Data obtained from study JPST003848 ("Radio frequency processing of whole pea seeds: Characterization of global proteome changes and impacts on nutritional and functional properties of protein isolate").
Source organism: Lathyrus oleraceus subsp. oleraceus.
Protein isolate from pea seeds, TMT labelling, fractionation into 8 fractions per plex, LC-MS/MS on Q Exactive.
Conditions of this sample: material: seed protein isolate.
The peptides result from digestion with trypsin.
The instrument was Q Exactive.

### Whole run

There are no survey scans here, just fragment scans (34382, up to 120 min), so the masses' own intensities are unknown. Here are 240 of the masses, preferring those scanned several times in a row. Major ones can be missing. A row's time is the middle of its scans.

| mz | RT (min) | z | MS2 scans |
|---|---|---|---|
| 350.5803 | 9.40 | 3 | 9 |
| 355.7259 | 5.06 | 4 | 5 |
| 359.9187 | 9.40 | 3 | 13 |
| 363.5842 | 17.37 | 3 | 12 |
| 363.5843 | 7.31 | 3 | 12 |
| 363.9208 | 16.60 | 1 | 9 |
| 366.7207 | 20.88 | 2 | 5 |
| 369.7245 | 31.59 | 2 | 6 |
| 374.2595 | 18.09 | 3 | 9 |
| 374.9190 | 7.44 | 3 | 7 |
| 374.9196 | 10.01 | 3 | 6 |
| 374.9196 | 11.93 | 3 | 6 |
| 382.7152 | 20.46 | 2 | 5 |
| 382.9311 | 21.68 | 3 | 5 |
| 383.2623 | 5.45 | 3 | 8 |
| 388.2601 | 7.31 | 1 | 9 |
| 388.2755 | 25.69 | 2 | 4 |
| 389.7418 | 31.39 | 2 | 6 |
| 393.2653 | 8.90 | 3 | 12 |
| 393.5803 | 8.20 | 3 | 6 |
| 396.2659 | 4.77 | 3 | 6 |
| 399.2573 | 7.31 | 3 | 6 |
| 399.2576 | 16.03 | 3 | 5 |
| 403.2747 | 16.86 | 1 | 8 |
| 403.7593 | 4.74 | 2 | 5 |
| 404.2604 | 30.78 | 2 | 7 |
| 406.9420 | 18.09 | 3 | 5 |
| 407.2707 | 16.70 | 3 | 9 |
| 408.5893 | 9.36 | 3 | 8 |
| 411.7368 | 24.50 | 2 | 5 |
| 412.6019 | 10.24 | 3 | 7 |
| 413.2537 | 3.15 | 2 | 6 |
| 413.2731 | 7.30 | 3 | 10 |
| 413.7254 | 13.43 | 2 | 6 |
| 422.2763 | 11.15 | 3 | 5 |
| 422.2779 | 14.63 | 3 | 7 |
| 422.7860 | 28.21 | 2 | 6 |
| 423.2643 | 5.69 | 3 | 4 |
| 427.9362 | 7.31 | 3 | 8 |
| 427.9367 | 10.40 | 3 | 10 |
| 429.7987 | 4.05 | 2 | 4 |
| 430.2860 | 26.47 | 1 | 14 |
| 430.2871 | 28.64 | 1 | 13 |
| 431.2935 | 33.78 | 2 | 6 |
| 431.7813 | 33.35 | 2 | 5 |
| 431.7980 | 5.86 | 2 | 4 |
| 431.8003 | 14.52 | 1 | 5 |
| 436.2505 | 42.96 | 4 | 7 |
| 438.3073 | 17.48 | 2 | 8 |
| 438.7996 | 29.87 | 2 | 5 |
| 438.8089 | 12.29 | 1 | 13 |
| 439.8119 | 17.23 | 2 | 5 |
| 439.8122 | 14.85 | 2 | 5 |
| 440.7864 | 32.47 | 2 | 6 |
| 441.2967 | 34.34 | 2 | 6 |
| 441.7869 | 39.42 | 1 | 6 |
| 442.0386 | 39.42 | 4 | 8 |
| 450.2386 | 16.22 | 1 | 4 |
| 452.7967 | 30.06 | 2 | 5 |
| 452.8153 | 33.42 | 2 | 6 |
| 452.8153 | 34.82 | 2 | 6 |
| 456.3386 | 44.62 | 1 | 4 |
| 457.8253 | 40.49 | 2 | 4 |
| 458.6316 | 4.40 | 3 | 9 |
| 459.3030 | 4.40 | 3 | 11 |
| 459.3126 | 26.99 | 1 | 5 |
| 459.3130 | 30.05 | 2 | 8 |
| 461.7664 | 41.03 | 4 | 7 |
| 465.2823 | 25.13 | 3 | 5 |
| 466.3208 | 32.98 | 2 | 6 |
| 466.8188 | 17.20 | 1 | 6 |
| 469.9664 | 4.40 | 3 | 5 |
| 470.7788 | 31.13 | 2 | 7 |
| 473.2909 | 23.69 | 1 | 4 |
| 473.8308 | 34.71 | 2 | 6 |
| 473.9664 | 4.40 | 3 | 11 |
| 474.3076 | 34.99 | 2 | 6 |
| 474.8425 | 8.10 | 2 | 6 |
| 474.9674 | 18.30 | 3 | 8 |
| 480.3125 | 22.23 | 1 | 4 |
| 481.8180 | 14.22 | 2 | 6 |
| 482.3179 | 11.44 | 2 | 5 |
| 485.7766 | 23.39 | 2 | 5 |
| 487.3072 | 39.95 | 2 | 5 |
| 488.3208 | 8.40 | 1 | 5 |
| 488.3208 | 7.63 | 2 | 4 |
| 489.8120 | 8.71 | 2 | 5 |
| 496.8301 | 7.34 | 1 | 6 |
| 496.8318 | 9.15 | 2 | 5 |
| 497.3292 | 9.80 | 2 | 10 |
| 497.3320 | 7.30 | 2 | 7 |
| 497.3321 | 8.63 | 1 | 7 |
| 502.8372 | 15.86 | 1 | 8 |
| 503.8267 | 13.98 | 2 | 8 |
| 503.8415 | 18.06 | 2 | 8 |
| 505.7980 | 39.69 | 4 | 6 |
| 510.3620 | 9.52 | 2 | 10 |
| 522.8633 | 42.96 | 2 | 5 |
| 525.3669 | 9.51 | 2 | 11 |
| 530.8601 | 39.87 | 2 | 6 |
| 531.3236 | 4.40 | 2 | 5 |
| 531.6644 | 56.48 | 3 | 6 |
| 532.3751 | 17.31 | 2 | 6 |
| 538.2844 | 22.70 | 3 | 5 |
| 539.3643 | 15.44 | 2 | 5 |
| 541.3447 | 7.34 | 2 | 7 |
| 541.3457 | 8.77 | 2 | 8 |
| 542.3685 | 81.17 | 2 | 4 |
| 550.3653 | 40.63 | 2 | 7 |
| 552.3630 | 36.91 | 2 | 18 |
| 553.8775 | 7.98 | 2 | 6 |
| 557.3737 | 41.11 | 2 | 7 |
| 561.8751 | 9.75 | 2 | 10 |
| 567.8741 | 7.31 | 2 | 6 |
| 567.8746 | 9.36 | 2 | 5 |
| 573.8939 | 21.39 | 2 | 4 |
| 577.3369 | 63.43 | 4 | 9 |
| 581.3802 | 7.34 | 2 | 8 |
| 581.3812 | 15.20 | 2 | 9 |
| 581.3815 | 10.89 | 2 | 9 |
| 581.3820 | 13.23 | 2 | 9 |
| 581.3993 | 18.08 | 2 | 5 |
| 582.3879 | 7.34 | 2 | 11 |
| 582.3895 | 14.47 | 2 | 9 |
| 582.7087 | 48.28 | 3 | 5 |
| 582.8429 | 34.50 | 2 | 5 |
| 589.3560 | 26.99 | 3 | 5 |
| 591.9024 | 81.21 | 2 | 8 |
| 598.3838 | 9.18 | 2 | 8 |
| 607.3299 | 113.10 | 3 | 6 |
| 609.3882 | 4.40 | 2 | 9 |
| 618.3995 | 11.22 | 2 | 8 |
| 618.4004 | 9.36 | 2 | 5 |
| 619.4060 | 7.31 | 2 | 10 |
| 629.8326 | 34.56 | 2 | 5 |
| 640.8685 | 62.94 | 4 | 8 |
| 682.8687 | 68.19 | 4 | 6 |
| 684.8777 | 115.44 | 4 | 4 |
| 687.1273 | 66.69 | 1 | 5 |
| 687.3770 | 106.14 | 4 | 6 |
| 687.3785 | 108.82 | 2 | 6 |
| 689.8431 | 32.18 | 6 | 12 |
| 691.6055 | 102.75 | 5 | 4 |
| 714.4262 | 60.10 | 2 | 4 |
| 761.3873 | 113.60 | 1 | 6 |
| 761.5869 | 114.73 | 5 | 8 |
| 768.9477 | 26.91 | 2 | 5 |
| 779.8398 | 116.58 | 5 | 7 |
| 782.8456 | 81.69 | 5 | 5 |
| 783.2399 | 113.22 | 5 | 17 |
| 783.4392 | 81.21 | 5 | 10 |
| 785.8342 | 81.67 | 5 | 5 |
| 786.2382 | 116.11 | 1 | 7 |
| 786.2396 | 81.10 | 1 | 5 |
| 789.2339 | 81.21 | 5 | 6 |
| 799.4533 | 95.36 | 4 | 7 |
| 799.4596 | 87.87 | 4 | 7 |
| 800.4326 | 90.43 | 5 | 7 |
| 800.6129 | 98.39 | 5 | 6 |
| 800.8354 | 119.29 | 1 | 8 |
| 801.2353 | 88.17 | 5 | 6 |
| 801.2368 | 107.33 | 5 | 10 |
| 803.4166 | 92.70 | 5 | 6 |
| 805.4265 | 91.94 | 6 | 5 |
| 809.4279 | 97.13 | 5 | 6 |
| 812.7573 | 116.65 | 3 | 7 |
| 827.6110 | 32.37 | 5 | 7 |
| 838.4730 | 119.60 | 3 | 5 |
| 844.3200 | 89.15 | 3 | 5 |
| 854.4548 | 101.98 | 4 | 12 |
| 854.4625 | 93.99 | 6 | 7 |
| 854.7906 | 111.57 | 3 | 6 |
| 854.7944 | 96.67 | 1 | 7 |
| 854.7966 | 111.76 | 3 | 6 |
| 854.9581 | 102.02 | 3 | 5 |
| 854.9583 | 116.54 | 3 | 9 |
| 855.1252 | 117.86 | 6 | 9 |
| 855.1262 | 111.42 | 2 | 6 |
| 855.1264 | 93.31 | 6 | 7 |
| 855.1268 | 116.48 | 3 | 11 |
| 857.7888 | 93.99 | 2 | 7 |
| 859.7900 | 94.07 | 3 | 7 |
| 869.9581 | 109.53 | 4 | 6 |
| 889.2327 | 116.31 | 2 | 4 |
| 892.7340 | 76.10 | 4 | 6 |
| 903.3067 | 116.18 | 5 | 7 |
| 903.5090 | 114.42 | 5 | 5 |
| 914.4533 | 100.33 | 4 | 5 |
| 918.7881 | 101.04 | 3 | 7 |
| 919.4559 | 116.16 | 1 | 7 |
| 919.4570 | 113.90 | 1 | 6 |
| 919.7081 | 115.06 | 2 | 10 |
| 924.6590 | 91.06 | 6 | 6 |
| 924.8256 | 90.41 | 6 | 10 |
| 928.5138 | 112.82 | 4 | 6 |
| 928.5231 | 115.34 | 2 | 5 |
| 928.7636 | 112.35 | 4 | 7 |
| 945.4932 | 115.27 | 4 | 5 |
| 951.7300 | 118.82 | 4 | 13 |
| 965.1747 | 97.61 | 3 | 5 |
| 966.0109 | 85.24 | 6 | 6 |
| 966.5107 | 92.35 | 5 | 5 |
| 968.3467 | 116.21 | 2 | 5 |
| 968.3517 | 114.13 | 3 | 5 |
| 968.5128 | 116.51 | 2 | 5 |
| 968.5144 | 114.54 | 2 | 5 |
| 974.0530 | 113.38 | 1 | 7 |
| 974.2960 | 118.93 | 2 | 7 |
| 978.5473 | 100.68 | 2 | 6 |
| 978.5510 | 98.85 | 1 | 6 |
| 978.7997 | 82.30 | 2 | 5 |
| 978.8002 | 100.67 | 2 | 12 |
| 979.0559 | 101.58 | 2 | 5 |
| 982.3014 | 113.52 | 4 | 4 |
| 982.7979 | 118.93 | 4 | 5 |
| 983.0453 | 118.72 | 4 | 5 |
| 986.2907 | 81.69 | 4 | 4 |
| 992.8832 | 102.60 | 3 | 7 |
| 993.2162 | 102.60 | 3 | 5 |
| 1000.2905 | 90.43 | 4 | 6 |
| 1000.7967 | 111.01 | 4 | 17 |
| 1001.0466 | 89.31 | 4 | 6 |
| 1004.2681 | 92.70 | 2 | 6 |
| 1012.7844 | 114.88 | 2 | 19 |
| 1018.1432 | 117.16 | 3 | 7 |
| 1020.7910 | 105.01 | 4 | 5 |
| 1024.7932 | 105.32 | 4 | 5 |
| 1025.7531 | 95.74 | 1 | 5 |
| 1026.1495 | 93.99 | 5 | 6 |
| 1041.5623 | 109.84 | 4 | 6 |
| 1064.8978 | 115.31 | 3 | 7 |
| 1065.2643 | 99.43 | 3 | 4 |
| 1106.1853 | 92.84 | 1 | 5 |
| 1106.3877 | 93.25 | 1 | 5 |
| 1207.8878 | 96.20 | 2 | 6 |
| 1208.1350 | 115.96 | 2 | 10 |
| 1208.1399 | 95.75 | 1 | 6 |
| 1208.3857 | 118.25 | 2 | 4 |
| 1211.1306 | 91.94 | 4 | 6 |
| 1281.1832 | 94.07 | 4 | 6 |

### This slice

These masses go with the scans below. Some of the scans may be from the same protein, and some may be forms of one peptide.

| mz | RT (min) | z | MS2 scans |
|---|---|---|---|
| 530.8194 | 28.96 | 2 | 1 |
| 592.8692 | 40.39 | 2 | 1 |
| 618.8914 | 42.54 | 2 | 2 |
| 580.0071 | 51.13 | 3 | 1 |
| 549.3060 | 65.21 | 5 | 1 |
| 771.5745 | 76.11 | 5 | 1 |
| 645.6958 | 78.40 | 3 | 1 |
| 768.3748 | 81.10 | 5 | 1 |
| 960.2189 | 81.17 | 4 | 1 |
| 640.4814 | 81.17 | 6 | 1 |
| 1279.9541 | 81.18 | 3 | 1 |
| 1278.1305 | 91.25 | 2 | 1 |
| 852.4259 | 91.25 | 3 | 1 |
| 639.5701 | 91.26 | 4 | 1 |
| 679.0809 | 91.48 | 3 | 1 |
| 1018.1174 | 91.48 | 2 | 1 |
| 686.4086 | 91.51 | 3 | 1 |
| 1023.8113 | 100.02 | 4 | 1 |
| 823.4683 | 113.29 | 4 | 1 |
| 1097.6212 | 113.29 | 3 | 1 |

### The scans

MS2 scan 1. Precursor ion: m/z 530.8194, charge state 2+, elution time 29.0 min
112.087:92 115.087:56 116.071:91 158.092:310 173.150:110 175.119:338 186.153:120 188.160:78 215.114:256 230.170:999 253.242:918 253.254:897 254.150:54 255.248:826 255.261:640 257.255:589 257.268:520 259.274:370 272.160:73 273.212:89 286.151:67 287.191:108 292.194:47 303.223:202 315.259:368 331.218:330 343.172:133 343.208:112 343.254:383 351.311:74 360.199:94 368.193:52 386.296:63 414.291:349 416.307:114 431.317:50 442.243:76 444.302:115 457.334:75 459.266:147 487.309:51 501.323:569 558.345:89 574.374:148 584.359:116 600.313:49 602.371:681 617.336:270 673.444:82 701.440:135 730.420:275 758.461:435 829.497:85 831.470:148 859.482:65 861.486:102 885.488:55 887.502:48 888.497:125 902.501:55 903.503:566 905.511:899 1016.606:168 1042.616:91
Assigned peaks: R-NH3 immonium (112.087) | y1-NH3 (158.092) | y1 (175.119) | y2-NH3 (215.114) | intact tag (230.170) | internal-IGT-H2O (254.150) | internal-IGT (272.160) | y3-NH3 (286.151) | a1 (303.223) | b1 (331.218) | y4-NH3 (343.172) | y4 (360.199) | a2 (416.307) | y5-NH3 (442.243) | b2 (444.302) | y5 (459.266) | b3 (501.323) | a4 (574.374) | b4-H2O (584.359) | y7-NH3 (600.313) | b4 (602.371) | y7 (617.336) | a5 (673.444) | b5 (701.440) | y8 (730.420) | b6 (758.461) | b7 (829.497)
Leading candidate: (+229.16)-TIGTVGAGR
Reliability: near certain, 99%

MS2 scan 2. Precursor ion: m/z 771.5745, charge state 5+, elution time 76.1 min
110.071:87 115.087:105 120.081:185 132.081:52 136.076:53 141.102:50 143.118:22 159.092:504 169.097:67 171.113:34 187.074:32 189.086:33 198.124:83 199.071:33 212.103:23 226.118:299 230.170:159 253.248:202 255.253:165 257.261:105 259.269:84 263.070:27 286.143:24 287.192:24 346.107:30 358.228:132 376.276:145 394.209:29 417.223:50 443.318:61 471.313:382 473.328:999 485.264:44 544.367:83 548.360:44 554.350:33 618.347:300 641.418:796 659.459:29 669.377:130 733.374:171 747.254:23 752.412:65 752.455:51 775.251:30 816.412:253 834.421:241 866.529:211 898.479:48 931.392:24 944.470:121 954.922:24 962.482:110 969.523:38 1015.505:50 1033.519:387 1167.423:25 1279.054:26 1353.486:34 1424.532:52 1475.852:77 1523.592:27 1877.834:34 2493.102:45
Assigned peaks: H immonium (110.071) | F immonium (120.081) | Y immonium (136.076) | internal-PA-CO (141.102) | internal-AV-CO (143.118) | W immonium (159.092) | internal-PA (169.097) | internal-AV (171.113) | internal-PQ-CO (198.124) | internal-PQ (226.118) | intact tag (230.170) | internal-M[+15.9949]D (263.070) | b1 (287.192) | b2 (358.228) | y1 (376.276) | internal-PQPA (394.209) | a3 (443.318) | b3 (471.313) | y2 (473.328) | y3 (544.367) | b4-CH4SO (554.350) | b4 (618.347) | y4 (641.418) | b5-CH4SO (669.377) | b5 (733.374) | y5-NH3 (752.455) | b6-H2O (816.412) | b6 (834.421) | y6 (866.529) | b7-CH4SO (898.479) | b7-H2O (944.470) | b7 (962.482) | b8-CH4SO (969.523) | b8-H2O (1015.505) | b8 (1033.519)
Leading candidate: [+229.1629]-GAIM[+15.9949]DTQAVADAC[+45.9877]SSGHIGGYSGDVWFPQPAPK[+229.1629]
Reliability: very likely, 90%

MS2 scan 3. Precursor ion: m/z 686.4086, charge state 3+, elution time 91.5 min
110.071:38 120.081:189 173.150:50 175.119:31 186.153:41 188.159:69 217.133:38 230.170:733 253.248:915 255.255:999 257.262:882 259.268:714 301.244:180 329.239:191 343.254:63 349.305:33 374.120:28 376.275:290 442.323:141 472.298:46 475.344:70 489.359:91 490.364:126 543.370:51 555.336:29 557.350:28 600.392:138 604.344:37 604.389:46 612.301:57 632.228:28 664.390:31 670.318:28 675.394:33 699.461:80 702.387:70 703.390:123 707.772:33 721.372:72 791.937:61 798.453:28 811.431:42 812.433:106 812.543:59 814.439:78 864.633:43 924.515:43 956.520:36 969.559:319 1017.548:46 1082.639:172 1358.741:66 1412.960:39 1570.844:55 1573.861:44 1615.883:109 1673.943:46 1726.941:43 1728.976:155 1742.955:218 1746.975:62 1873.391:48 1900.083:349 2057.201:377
Assigned peaks: F immonium (120.081) | intact tag (230.170) | a1 (301.244) | b1 (329.239) | y1 (376.275) | b2 (442.323) | y2 (475.344) | b3 (543.370) | b4 (600.392) | y3 (604.389) | b5 (699.461) | b6 (812.543) | y12 (1615.883) | y13 (1728.976) | prec (2057.201)
Leading candidate: (+229.16)-VLTGVLFEPFVEVK(+229.16), carrying a sodium ion in place of a proton (+21.982 Da) at an undetermined site
Reliability: very likely, 90%

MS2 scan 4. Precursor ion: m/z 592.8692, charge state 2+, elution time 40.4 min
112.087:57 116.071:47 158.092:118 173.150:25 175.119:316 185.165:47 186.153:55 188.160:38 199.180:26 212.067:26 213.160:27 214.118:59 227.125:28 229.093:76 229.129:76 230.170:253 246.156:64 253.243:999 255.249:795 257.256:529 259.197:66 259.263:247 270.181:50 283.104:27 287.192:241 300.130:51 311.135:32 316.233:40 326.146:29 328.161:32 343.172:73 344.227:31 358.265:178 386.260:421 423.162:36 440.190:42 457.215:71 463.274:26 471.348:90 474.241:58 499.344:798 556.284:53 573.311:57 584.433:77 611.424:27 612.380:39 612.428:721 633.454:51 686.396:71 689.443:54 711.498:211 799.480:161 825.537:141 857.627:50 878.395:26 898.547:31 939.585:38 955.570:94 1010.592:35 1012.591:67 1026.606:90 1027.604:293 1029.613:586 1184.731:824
Assigned peaks: R-NH3 immonium (112.087) | y1-NH3 (158.092) | y1 (175.119) | internal-VL-CO (185.165) | internal-VL (213.160) | internal-VN (214.118) | internal-NN (229.093) | y2-NH3 (229.129) | intact tag (230.170) | y2 (246.156) | a1 (259.197) | b1 (287.192) | internal-NNA (300.130) | internal-VNN (328.161) | y3-NH3 (343.172) | a2 (358.265) | b2 (386.260) | y4-NH3 (457.215) | a3 (471.348) | y4 (474.241) | b3 (499.344) | y5-NH3 (556.284) | y5 (573.311) | a4 (584.433) | b4 (612.428) | y6 (686.396) | b5 (711.498) | y7 (799.480) | b6 (825.537) | y8 (898.547) | b7 (939.585) | prec (1184.731)
Leading candidate: (+229.16)-GVLIVNNAR
Reliability: near certain, 99%

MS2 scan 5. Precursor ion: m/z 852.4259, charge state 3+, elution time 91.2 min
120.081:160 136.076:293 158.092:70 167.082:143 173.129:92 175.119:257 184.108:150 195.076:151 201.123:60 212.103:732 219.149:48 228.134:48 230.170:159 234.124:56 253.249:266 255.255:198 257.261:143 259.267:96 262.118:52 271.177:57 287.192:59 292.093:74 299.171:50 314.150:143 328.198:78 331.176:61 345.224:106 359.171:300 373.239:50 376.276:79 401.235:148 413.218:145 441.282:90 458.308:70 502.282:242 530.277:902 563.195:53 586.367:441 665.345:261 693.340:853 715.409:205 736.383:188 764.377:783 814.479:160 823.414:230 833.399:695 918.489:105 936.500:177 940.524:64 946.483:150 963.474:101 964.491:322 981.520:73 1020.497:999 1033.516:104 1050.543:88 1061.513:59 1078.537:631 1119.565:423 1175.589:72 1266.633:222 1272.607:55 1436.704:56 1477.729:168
Assigned peaks: F immonium (120.081) | Y immonium (136.076) | y1-NH3 (158.092) | internal-SL-CO (173.129) | y1 (175.119) | internal-NP-CO (184.108) | internal-SL (201.123) | internal-NP (212.103) | internal-LN (228.134) | intact tag (230.170) | internal-NF-CO (234.124) | internal-NF (262.118) | y2-NH3 (271.177) | b1 (287.192) | internal-GALG (299.171) | y3-NH3 (328.198) | y3 (345.224) | internal-PNF (359.171) | a2 (373.239) | b2 (401.235) | y4-NH3 (441.282) | y4 (458.308) | a3 (502.282) | b3 (530.277) | y6 (586.367) | a4 (665.345) | b4 (693.340) | y7 (715.409) | a5 (736.383) | b5 (764.377) | y8 (814.479) | b6-H2O (833.399) | a7 (936.500) | b7-H2O (946.483) | y9 (963.474) | b7 (964.491) | y10 (1020.497) | a8 (1050.543) | b8-NH3 (1061.513) | b8 (1078.537) | y11 (1119.565) | b9 (1175.589) | y12 (1266.633) | b10-NH3 (1272.607) | b11 (1436.704) | y14 (1477.729)
Leading candidate: [+229.1629]-GNEYASLNPNFVGC[+45.9877]VEGALGIR
Reliability: very likely, 90%

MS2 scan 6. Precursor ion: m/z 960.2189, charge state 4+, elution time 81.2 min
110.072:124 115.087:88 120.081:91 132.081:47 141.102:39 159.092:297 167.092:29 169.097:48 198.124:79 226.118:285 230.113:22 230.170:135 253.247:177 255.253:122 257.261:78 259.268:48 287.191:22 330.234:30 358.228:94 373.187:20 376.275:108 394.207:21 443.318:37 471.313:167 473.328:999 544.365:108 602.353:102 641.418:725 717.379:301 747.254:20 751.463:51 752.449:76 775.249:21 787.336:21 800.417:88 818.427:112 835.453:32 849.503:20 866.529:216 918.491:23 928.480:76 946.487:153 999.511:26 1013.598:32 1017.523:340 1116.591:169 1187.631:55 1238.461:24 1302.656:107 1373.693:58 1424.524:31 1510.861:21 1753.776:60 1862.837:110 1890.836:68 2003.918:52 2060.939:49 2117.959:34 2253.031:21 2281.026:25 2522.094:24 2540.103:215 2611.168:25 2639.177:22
Against scan 2, this peptide measures about 15.99 Da lighter. Shared peaks include that scan's b1, b2, b3, y1, y2, y3, y4 and y6. Shifted by that mass: scan 2's b4 to 602.353, b5 to 717.379, b6 to 818.427, b7 to 946.487, b8 to 1017.523.
Assigned peaks: H immonium (110.072) | F immonium (120.081) | internal-PA-CO (141.102) | W immonium (159.092) | internal-PA (169.097) | internal-PQ-CO (198.124) | internal-PQ (226.118) | internal-TQ (230.113) | intact tag (230.170) | b1 (287.191) | a2 (330.234) | b2 (358.228) | internal-FPQ (373.187) | y1 (376.275) | internal-PQPA (394.207) | a3 (443.318) | b3 (471.313) | y2 (473.328) | y3 (544.365) | b4 (602.353) | y4 (641.418) | b5 (717.379) | y5-NH3 (752.449) | b6-H2O (800.417) | b6 (818.427) | y6-NH3 (849.503) | y6 (866.529) | a7 (918.491) | b7-H2O (928.480) | b7 (946.487) | b8-H2O (999.511) | y7 (1013.598) | b8 (1017.523) | b9 (1116.591) | b10 (1187.631) | b11 (1302.656) | b12 (1373.693) | b16 (1753.776) | a17 (1862.837) | b17 (1890.836) | b18 (2003.918) | b19 (2060.939) | b20 (2117.959) | a21 (2253.031) | b21 (2281.026) | b24-H2O (2522.094) | b24 (2540.103) | a25 (2611.168) | b25 (2639.177)
Leading candidate: [+229.1629]-GAIMDTQAVADAC[+45.9877]SSGHIGGYSGDVWFPQPAPK[+229.1629]
Reliability: very likely, 90%

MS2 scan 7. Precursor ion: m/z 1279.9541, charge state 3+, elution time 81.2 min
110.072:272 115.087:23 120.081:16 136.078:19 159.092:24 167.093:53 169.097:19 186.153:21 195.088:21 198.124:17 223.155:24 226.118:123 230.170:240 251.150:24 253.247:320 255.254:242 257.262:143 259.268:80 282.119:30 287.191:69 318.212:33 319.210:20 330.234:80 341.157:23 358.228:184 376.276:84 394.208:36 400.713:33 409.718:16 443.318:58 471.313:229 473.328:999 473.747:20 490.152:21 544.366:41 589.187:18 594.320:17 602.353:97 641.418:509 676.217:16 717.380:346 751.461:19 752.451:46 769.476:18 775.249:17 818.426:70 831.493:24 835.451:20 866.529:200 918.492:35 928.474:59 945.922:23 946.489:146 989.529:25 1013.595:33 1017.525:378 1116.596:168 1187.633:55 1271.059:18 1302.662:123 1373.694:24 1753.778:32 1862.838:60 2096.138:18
The same neutral mass as scan 6, at another charge and at about the same time. The peaks in common include that scan's b12, b16, y1, y2, y3, y4, y6 and y7.
Assigned peaks: H immonium (110.072) | F immonium (120.081) | Y immonium (136.078) | W immonium (159.092) | internal-GH-CO (167.093) | internal-PA (169.097) | internal-GH (195.088) | internal-PQ-CO (198.124) | internal-HI-CO (223.155) | internal-PQ (226.118) | intact tag (230.170) | internal-HI (251.150) | internal-SGH (282.119) | b1 (287.191) | a2 (330.234) | b2 (358.228) | y1 (376.276) | internal-PQPA (394.208) | a3 (443.318) | b3 (471.313) | y2 (473.328) | y3 (544.366) | b4 (602.353) | y4 (641.418) | b5 (717.380) | y5-NH3 (752.451) | y5 (769.476) | b6 (818.426) | y6 (866.529) | a7 (918.492) | b7-H2O (928.474) | b17++ (945.922) | b7 (946.489) | a8 (989.529) | y7 (1013.595) | b8 (1017.525) | b9 (1116.596) | b10 (1187.633) | b11 (1302.662) | b12 (1373.694) | b16 (1753.778)
Leading candidate: [+229.1629]-GAIMDTQAVADAC[+45.9877]SSGHIGGYSGDVWFPQPAPK[+229.1629]
Reliability: very likely, 90%

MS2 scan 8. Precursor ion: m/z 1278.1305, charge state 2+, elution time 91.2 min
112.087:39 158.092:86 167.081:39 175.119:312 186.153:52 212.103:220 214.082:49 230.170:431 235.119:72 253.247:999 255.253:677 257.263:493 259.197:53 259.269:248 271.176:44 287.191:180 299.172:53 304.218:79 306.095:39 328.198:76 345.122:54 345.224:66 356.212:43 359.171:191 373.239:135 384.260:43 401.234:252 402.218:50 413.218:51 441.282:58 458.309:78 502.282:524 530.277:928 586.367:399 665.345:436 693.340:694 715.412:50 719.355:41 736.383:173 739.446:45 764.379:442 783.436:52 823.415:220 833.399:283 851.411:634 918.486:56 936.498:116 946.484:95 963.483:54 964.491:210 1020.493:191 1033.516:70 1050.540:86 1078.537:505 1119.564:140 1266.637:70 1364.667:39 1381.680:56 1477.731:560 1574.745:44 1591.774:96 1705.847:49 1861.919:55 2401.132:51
Same neutral mass as scan 5, in a different charge state and at about the same time. The peaks in common include scan 5's y4, y6, y7, y9, y10, y11, y12 and y14.
Assigned peaks: R-NH3 immonium (112.087) | y1-NH3 (158.092) | y1 (175.119) | internal-NP (212.103) | intact tag (230.170) | a1 (259.197) | y2-NH3 (271.176) | b1 (287.191) | internal-GALG (299.172) | internal-VGC[+45.9877] (306.095) | y3-NH3 (328.198) | y3 (345.224) | internal-PNF (359.171) | a2 (373.239) | b2 (401.234) | y4-NH3 (441.282) | y4 (458.309) | a3 (502.282) | b3 (530.277) | y6 (586.367) | a4 (665.345) | b4 (693.340) | y7 (715.412) | a5 (736.383) | b5 (764.379) | a6 (823.415) | b6-H2O (833.399) | b6 (851.411) | a7 (936.498) | b7-H2O (946.484) | y9 (963.483) | b7 (964.491) | y10 (1020.493) | a8 (1050.540) | b8 (1078.537) | y11 (1119.564) | y12 (1266.637) | y14 (1477.731) | y15-NH3 (1574.745) | y15 (1591.774)
Leading candidate: [+229.1629]-GNEYASLNPNFVGC[+45.9877]VEGALGIR
Reliability: very likely, 90%

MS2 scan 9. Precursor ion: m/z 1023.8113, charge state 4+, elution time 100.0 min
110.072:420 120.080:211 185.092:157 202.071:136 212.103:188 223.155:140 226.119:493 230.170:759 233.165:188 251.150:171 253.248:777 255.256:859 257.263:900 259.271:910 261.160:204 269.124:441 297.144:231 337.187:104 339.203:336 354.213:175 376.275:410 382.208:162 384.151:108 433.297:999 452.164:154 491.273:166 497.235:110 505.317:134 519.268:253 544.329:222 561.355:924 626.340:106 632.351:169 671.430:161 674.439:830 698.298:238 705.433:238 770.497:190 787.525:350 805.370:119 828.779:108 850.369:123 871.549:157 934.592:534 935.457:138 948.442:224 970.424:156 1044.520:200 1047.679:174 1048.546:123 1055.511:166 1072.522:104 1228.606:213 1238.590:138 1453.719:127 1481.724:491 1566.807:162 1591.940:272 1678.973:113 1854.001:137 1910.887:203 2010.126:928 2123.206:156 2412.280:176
Assigned peaks: H immonium (110.072) | F immonium (120.080) | intact tag (230.170) | y1 (376.275) | y2 (505.317) | b4 (671.430) | y4 (705.433) | b5 (770.497) | b6 (871.549) | b18 (2412.280)
Leading candidate: (+229.16)-LQSIVTPLSEFDHADK(+229.16)GDALYAMELALSLEK(+229.16)
Reliability: toss-up, 60%
Not ruled out: other (toss-up, 40%)

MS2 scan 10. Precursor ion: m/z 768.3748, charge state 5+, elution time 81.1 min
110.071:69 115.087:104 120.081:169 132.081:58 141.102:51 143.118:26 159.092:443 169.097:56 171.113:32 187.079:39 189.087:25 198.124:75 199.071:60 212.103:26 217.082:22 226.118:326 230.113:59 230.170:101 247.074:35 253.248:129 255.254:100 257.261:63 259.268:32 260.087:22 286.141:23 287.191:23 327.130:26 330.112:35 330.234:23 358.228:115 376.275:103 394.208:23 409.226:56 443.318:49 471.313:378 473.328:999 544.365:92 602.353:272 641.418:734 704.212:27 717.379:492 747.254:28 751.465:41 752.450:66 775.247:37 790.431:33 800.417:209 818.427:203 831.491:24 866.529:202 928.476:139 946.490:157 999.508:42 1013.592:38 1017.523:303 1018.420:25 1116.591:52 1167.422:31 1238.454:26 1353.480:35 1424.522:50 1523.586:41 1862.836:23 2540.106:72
Same neutral mass as scan 7, at another charge and at about the same time. The peaks in common include scan 7's b8, b9, y1, y2, y3, y4, y6 and y7.
Assigned peaks: H immonium (110.071) | F immonium (120.081) | internal-PA-CO (141.102) | internal-AV-CO (143.118) | W immonium (159.092) | internal-PA (169.097) | internal-AV (171.113) | internal-DT-CO (189.087) | internal-PQ-CO (198.124) | internal-DT-H2O (199.071) | internal-TQ-H2O (212.103) | internal-DT (217.082) | internal-PQ (226.118) | internal-TQ (230.113) | intact tag (230.170) | internal-MD (247.074) | internal-SGD (260.087) | internal-VAD (286.141) | b1 (287.191) | a2 (330.234) | b2 (358.228) | y1 (376.275) | internal-PQPA (394.208) | a3 (443.318) | b3 (471.313) | y2 (473.328) | y3 (544.365) | b4 (602.353) | y4 (641.418) | b5 (717.379) | y5-NH3 (752.450) | a6 (790.431) | b6-H2O (800.417) | b6 (818.427) | y6 (866.529) | b7-H2O (928.476) | b7 (946.490) | b8-H2O (999.508) | y7 (1013.592) | b8 (1017.523) | b9 (1116.591) | b24 (2540.106)
Leading candidate: [+229.1629]-GAIMDTQAVADAC[+45.9877]SSGHIGGYSGDVWFPQPAPK[+229.1629]
Reliability: very likely, 90%

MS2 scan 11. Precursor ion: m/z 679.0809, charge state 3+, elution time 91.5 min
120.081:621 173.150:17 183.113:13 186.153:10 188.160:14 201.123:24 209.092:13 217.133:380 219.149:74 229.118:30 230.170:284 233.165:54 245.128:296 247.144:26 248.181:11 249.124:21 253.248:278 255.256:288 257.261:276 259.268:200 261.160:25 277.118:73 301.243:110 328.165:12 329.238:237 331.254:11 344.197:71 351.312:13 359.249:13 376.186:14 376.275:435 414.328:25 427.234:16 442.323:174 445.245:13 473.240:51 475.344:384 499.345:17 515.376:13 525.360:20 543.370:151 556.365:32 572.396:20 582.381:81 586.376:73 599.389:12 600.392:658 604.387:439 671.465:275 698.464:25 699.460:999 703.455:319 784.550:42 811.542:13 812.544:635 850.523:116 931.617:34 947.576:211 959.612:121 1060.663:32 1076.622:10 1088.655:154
Compared with scan 3, the neutral mass is about 21.98 Da lighter. The peaks in common include that scan's b2, b3, b4, b5, b6, y1, y2 and y3.
Assigned peaks: F immonium (120.081) | internal-VE-CO (201.123) | internal-PF-CO (217.133) | internal-FV-CO (219.149) | internal-VE (229.118) | intact tag (230.170) | internal-LF-CO (233.165) | internal-PF (245.128) | internal-FV (247.144) | internal-FE-CO (249.124) | internal-LF (261.160) | internal-FE (277.118) | a1 (301.243) | b1 (329.238) | internal-PFV (344.197) | y1-NH3 (359.249) | internal-FVE (376.186) | y1 (376.275) | a2 (414.328) | b2 (442.323) | internal-EPFV (473.240) | y2 (475.344) | a3 (515.376) | b3-H2O (525.360) | b3 (543.370) | a4 (572.396) | b4-H2O (582.381) | y3-H2O (586.376) | b4 (600.392) | y3 (604.387) | a5 (671.465) | b5 (699.460) | y4 (703.455) | a6 (784.550) | b6 (812.544) | y5 (850.523) | a7 (931.617) | y6 (947.576) | b7 (959.612) | a8 (1060.663) | y7 (1076.622) | b8 (1088.655)
Leading candidate: (+229.16)-VLTGVLFEPFVEVK(+229.16)
Reliability: near certain, 99%

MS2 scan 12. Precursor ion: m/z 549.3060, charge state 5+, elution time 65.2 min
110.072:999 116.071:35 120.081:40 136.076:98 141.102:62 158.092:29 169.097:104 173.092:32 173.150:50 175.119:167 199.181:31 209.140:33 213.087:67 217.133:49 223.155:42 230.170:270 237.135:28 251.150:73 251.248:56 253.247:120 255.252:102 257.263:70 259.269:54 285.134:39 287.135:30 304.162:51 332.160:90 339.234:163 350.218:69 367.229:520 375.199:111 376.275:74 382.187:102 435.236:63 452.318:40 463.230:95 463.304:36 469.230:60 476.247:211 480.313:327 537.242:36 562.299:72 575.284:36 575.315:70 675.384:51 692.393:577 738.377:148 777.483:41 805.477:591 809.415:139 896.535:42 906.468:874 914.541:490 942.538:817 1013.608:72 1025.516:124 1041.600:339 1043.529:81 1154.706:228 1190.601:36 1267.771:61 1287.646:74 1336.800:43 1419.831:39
Assigned peaks: H immonium (110.072) | F immonium (120.081) | Y immonium (136.076) | internal-PA-CO (141.102) | y1-NH3 (158.092) | internal-PA (169.097) | internal-TA (173.092) | y1 (175.119) | internal-HV-CO (209.140) | internal-PD (213.087) | internal-LH-CO (223.155) | intact tag (230.170) | internal-HV (237.135) | internal-LH (251.150) | internal-FH (285.134) | y2-NH3 (287.135) | y2 (304.162) | internal-PAY (332.160) | a1 (339.234) | internal-LHV (350.218) | b1 (367.229) | y3 (375.199) | internal-PFH (382.187) | a2 (452.318) | internal-PDLH (463.230) | internal-LHVL (463.304) | y4 (476.247) | b2 (480.313) | internal-PDLHV (562.299) | y5 (575.315) | internal-PDLHVL (675.384) | b4 (692.393) | y6 (738.377) | a5 (777.483) | b5 (805.477) | y7 (809.415) | y8 (906.468) | a6 (914.541) | b6 (942.538) | a7 (1013.608) | y9-H2O (1025.516) | b7 (1041.600) | y9 (1043.529) | y10 (1190.601) | b9 (1267.771) | y11 (1287.646) | b10-H2O (1336.800)
Leading candidate: (+229.16)-HIPDLHVLISTPFHPAYVTAER
Reliability: near certain, 99%

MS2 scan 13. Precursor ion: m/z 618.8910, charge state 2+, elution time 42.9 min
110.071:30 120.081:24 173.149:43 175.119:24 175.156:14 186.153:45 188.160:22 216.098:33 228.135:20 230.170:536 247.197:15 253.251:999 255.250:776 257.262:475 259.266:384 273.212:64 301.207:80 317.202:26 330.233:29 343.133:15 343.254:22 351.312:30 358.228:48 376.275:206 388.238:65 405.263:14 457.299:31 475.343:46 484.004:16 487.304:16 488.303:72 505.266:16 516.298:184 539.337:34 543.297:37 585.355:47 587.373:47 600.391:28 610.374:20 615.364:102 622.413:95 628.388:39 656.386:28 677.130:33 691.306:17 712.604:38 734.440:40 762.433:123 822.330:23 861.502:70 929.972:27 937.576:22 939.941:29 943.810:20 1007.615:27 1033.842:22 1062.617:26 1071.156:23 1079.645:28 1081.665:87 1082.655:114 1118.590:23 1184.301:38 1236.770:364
Assigned peaks: F immonium (120.081) | intact tag (230.170) | a1 (273.212) | b1 (301.207) | y1 (376.275) | b2 (388.238) | y2 (475.343) | a3 (488.303) | b3 (516.298) | a4 (587.373) | prec-NH3++ (610.374) | b4 (615.364) | y3 (622.413) | a5 (734.440) | b5 (762.433) | b6 (861.502) | prec (1236.770)
Leading candidate: (+229.16)-ASQVFVK(+229.16)
Reliability: likely, 75%
Not ruled out: other (long shot, 25%)

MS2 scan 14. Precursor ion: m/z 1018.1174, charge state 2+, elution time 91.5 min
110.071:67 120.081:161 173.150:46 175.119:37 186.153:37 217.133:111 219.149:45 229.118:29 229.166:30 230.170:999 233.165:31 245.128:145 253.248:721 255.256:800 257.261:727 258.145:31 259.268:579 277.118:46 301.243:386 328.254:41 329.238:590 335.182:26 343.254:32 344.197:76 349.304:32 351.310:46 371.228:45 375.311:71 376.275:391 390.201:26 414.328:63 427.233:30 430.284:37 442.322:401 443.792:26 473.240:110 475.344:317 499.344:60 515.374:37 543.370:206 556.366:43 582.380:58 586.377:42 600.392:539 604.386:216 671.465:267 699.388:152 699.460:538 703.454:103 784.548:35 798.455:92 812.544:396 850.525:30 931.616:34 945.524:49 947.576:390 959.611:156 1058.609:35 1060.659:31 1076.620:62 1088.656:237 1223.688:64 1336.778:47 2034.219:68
Same neutral mass as scan 11, in a different charge state and at about the same time. Shared peaks include scan 11's b8, y1, y2, y3, y4, y5, y6 and y7.
Assigned peaks: F immonium (120.081) | internal-PF-CO (217.133) | internal-VE (229.118) | intact tag (230.170) | internal-PF (245.128) | internal-TGV (258.145) | internal-FE (277.118) | a1 (301.243) | b1 (329.238) | internal-PFV (344.197) | internal-LTGV (371.228) | y1 (376.275) | internal-LFE (390.201) | a2 (414.328) | b2 (442.322) | internal-EPFV (473.240) | y2 (475.344) | a3 (515.374) | b3 (543.370) | b4-H2O (582.380) | y3-H2O (586.377) | b4 (600.392) | y3 (604.386) | a5 (671.465) | b5 (699.460) | y4 (703.454) | a6 (784.548) | b6 (812.544) | y5 (850.525) | a7 (931.616) | y6 (947.576) | b7 (959.611) | y7-H2O (1058.609) | a8 (1060.659) | y7 (1076.620) | b8 (1088.656) | y8 (1223.688) | y9 (1336.778)
Leading candidate: (+229.16)-VLTGVLFEPFVEVK(+229.16)
Reliability: near certain, 99%

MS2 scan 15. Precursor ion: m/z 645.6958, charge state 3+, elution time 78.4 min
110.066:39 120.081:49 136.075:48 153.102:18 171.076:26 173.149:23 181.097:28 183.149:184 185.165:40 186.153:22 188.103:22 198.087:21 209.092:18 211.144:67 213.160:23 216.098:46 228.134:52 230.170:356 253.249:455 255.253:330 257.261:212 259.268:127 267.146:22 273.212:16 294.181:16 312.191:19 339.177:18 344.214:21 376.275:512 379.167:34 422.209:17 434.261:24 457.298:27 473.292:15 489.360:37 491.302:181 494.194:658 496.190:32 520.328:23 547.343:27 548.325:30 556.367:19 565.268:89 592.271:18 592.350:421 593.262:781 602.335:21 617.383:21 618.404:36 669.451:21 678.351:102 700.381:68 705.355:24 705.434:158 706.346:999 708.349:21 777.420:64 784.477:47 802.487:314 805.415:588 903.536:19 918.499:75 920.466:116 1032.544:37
Assigned peaks: internal-PL-CO (183.149) | internal-VI-CO (185.165) | internal-NT-CO (188.103) | internal-NT-H2O (198.087) | internal-PL (211.144) | internal-VI (213.160) | internal-NT (216.098) | internal-IN (228.134) | intact tag (230.170) | internal-TPL-H2O (294.181) | internal-TPL (312.191) | y4-H2O++ (344.214) | y1 (376.275) | b1 (379.167) | y2-H2O (473.292) | y2 (491.302) | b2 (494.194) | a3 (565.268) | y3 (592.350) | b3 (593.262) | a4 (678.351) | y4 (705.434) | b4 (706.346) | a5 (777.420) | y5-H2O (784.477) | y5 (802.487) | b5 (805.415) | y6 (903.536) | b6 (918.499) | b7 (1032.544)
Leading candidate: [+229.1629]-C[+45.9877]DVIVINTPLTDK[+229.1629]
Reliability: very likely, 90%

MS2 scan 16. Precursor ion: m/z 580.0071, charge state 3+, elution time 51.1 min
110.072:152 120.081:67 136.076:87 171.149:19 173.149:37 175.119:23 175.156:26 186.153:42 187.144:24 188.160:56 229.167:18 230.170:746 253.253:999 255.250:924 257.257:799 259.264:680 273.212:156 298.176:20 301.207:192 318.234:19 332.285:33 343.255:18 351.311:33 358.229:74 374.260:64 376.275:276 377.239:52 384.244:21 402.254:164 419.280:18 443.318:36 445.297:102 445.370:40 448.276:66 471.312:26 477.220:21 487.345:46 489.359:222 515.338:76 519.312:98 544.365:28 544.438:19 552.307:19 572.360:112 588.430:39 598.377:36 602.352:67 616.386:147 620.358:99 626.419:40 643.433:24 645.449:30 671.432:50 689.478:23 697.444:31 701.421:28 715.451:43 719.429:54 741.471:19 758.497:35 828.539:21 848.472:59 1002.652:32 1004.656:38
Assigned peaks: H immonium (110.072) | F immonium (120.081) | Y immonium (136.076) | intact tag (230.170) | y1 (376.275) | b1 (377.239) | b2 (448.276) | y2 (489.359) | b3 (519.312) | b4-H2O (602.352) | b4 (620.358) | y3 (626.419) | b5-H2O (701.421) | b5 (719.429) | b6 (848.472)
Leading candidate: (+229.16)-FAATVEYTHLK(+229.16)
Reliability: very likely, 90%

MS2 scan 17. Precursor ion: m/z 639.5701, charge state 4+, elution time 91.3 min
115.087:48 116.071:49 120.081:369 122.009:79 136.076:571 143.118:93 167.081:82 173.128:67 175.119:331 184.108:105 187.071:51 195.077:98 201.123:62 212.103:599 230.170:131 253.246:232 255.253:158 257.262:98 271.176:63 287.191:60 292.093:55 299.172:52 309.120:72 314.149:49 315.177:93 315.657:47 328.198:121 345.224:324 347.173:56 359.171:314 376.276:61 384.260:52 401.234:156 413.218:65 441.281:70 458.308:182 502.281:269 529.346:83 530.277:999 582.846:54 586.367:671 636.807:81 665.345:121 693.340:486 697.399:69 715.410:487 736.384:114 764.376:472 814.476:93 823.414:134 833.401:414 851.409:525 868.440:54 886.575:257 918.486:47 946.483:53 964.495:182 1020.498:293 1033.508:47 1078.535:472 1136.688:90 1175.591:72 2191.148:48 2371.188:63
The same neutral mass as scan 5, in a different charge state and at about the same time. Shared peaks include scan 5's b9, y1, y3, y4, y6, y7, y8 and y10.
Assigned peaks: F immonium (120.081) | Y immonium (136.076) | internal-SL-CO (173.128) | y1 (175.119) | internal-NP-CO (184.108) | internal-EG (187.071) | internal-SL (201.123) | internal-NP (212.103) | intact tag (230.170) | y2-NH3 (271.176) | b1 (287.191) | internal-GALG (299.172) | y3-NH3 (328.198) | y3 (345.224) | internal-PNF (359.171) | b2 (401.234) | y4-NH3 (441.281) | y4 (458.308) | a3 (502.281) | y5 (529.346) | b3 (530.277) | y6 (586.367) | a4 (665.345) | b4 (693.340) | y7-H2O (697.399) | y7 (715.410) | a5 (736.384) | b5 (764.376) | y8 (814.476) | a6 (823.414) | b6-H2O (833.401) | b6 (851.409) | b7-H2O (946.483) | b7 (964.495) | y10 (1020.498) | b8 (1078.535) | b9 (1175.591)
Leading candidate: [+229.1629]-GNEYASLNPNFVGC[+45.9877]VEGALGIR
Reliability: very likely, 90%

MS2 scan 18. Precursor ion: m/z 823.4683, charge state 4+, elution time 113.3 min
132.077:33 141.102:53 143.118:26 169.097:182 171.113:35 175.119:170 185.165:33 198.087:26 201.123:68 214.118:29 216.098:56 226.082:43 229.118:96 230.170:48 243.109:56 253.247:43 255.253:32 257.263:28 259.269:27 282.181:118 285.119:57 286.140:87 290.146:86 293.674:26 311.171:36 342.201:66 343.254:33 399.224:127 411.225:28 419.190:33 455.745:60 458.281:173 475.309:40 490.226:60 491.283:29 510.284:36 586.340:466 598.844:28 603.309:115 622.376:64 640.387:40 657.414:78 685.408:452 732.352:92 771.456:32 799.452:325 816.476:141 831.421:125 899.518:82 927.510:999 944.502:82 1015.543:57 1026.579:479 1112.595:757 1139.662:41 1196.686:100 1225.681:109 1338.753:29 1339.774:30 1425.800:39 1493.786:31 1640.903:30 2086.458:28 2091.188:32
Assigned peaks: internal-PA-CO (141.102) | internal-IG-CO (143.118) | internal-PA (169.097) | internal-IG (171.113) | y1 (175.119) | internal-SQ-H2O (198.087) | internal-LS (201.123) | internal-VN (214.118) | internal-SQ (216.098) | internal-ID (229.118) | intact tag (230.170) | internal-NQ (243.109) | internal-LPA (282.181) | internal-GID (286.140) | y2 (290.146) | internal-IDL (342.201) | b1 (343.254) | internal-IGID (399.224) | y3 (419.190) | b2 (458.281) | y4 (490.226) | b3 (586.340) | y5 (603.309) | a4 (657.414) | b4 (685.408) | y6 (732.352) | a5 (771.456) | b5 (799.452) | y7 (831.421) | a6 (899.518) | b6 (927.510) | y8 (944.502) | y9 (1015.543) | b7 (1026.579) | y10 (1112.595) | b8 (1139.662) | b9 (1196.686) | y11 (1225.681) | y12 (1338.753) | y13 (1425.800)
Leading candidate: (+229.16)-LDQVNQVIGIDLLSQSLLPAIVELAEDR
Reliability: near certain, 99%

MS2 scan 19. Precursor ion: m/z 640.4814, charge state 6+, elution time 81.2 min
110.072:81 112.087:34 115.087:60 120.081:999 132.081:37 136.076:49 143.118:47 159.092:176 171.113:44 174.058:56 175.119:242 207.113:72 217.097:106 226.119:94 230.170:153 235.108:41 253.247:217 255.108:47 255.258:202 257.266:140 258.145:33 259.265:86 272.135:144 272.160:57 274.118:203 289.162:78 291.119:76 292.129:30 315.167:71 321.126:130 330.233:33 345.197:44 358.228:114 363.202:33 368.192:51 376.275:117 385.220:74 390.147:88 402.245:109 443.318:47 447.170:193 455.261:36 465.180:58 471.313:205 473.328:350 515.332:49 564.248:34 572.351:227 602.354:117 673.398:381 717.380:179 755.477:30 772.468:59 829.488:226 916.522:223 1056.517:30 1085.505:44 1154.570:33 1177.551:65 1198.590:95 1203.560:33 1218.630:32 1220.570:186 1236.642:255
The same neutral mass as scan 6, at another charge and at about the same time. The peaks in common include scan 6's b2, b3, b4, b5, y1 and y2.
Assigned peaks: H immonium (110.072) | F immonium (120.081) | Y immonium (136.076) | W immonium (159.092) | intact tag (230.170) | a2 (330.233) | b2 (358.228) | y1 (376.275) | a3 (443.318) | b3 (471.313) | y2 (473.328) | b4 (602.354) | b5 (717.380)
Leading candidate: [+229.1629]-GAIMDTQAVADAC[+45.9877]SSGHIGGYSGDVWFPQPAPK[+229.1629]
Reliability: toss-up, 60%
Not ruled out: other (toss-up, 40%)

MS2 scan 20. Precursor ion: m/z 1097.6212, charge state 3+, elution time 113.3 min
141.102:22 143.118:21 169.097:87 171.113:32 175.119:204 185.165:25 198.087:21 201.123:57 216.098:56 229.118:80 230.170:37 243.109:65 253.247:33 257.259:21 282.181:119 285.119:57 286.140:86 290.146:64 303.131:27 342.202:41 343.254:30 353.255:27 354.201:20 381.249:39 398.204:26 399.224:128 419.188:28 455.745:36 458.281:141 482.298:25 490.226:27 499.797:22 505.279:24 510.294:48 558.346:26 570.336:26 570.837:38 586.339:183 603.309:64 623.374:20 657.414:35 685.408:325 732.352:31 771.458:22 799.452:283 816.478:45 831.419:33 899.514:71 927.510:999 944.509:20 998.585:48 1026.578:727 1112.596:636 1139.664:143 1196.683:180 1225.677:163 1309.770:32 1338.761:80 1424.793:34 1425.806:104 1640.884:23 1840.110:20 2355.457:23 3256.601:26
Same neutral mass as scan 18, at another charge and at about the same time. The peaks in common include scan 18's y5, y6, y7, y8, y10, y11, y12 and y13.
Assigned peaks: internal-PA-CO (141.102) | internal-IG-CO (143.118) | internal-PA (169.097) | internal-IG (171.113) | y1 (175.119) | internal-SQ-H2O (198.087) | internal-LS (201.123) | internal-SQ (216.098) | internal-ID (229.118) | intact tag (230.170) | internal-NQ (243.109) | internal-LPA (282.181) | internal-SQS-H2O (285.119) | internal-GID (286.140) | y2 (290.146) | internal-SQS (303.131) | internal-IDL (342.202) | b1 (343.254) | internal-PAIV (381.249) | internal-IGID (399.224) | y3 (419.188) | b2 (458.281) | y4 (490.226) | internal-PAIVE (510.294) | a3 (558.346) | b3 (586.339) | y5 (603.309) | internal-PAIVEL (623.374) | a4 (657.414) | b4 (685.408) | y6 (732.352) | a5 (771.458) | b5 (799.452) | y7 (831.419) | a6 (899.514) | b6 (927.510) | y8 (944.509) | a7 (998.585) | b7 (1026.578) | y10 (1112.596) | b8 (1139.664) | b9 (1196.683) | y11 (1225.677) | b10 (1309.770) | y12 (1338.761) | b11 (1424.793) | y13 (1425.806) | y15 (1640.884)
Leading candidate: (+229.16)-LDQVNQVIGIDLLSQSLLPAIVELAEDR
Reliability: near certain, 99%

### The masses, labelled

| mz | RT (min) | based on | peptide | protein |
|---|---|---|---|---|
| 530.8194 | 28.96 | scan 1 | (+229.16)-TIGTVGAGR | Formate dehydrogenase, mitochondrial (A0A9D5BF11) |
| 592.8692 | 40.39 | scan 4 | (+229.16)-GVLIVNNAR | Formate dehydrogenase, mitochondrial (A0A9D5BF11) |
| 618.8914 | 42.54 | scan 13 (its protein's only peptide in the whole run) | (+229.16)-ASQVFVK(+229.16) (uncertain) | Pre-mRNA-processing factor 39 (A0A9D4XXB6), if the peptide is right (rests on one peptide) |
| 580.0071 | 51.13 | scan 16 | (+229.16)-FAATVEYTHLK(+229.16) | Phosphatase PP2A regulatory subunit A/Splicing factor 3B subunit 1-like HEAT repeat domain-containing protein (A0A9D4WGY5) |
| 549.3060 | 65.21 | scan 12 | (+229.16)-HIPDLHVLISTPFHPAYVTAER | Formate dehydrogenase, mitochondrial (A0A9D5BF11) |
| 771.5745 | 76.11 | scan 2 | [+229.1629]-GAIM[+15.9949]DTQAVADAC[+45.9877]SSGHIGGYSGDVWFPQPAPK[+229.1629] | Formate dehydrogenase, mitochondrial (A0A9D5BF11) |
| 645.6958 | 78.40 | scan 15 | [+229.1629]-C[+45.9877]DVIVINTPLTDK[+229.1629] | Formate dehydrogenase, mitochondrial (A0A9D5BF11) |
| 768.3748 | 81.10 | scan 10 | [+229.1629]-GAIMDTQAVADAC[+45.9877]SSGHIGGYSGDVWFPQPAPK[+229.1629] | Formate dehydrogenase, mitochondrial (A0A9D5BF11) |
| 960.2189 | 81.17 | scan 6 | [+229.1629]-GAIMDTQAVADAC[+45.9877]SSGHIGGYSGDVWFPQPAPK[+229.1629] | Formate dehydrogenase, mitochondrial (A0A9D5BF11) |
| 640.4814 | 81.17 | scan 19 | [+229.1629]-GAIMDTQAVADAC[+45.9877]SSGHIGGYSGDVWFPQPAPK[+229.1629] (uncertain) | Formate dehydrogenase, mitochondrial (A0A9D5BF11), if the peptide is right |
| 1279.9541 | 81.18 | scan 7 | [+229.1629]-GAIMDTQAVADAC[+45.9877]SSGHIGGYSGDVWFPQPAPK[+229.1629] | Formate dehydrogenase, mitochondrial (A0A9D5BF11) |
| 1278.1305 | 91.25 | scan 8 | [+229.1629]-GNEYASLNPNFVGC[+45.9877]VEGALGIR | Formate dehydrogenase, mitochondrial (A0A9D5BF11) |
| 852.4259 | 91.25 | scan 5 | [+229.1629]-GNEYASLNPNFVGC[+45.9877]VEGALGIR | Formate dehydrogenase, mitochondrial (A0A9D5BF11) |
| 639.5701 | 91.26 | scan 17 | [+229.1629]-GNEYASLNPNFVGC[+45.9877]VEGALGIR | Formate dehydrogenase, mitochondrial (A0A9D5BF11) |
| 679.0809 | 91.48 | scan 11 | (+229.16)-VLTGVLFEPFVEVK(+229.16) | Ferritin (A0A9D4Y7B2) |
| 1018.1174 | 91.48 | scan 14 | (+229.16)-VLTGVLFEPFVEVK(+229.16) | Ferritin (A0A9D4Y7B2) |
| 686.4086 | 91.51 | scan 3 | (+229.16)-VLTGVLFEPFVEVK(+229.16) and a sodium ion in place of a proton (+21.982 Da), position not fixed by the fragments | Ferritin (A0A9D4Y7B2) |
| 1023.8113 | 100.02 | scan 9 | (+229.16)-LQSIVTPLSEFDHADK(+229.16)GDALYAMELALSLEK(+229.16) (uncertain) | Ferritin (A0A9D4Y7B2), if the peptide is right |
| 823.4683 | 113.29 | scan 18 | (+229.16)-LDQVNQVIGIDLLSQSLLPAIVELAEDR | Phosphatase PP2A regulatory subunit A/Splicing factor 3B subunit 1-like HEAT repeat domain-containing protein (A0A9D4WGY5) |
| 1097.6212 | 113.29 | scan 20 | (+229.16)-LDQVNQVIGIDLLSQSLLPAIVELAEDR | Phosphatase PP2A regulatory subunit A/Splicing factor 3B subunit 1-like HEAT repeat domain-containing protein (A0A9D4WGY5) |

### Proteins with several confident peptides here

- Scans 1, 2, 4, 5, 6, 7, 8, 10, 12, 15 and 17: 6 peptides of Formate dehydrogenase, mitochondrial (KIW84_011478, A0A9D5BF11). These scans cover residues 37-58, 84-105, 191-199, 246-258 and 274-315 of its 376 residues. Scan 19 may belong here too.
- Scans 16, 18 and 20: 2 peptides of Phosphatase PP2A regulatory subunit A/Splicing factor 3B subunit 1-like HEAT repeat domain-containing protein (KIW84_066139, A0A9D4WGY5). These scans cover residues 190-200 and 382-409 of its 587 residues.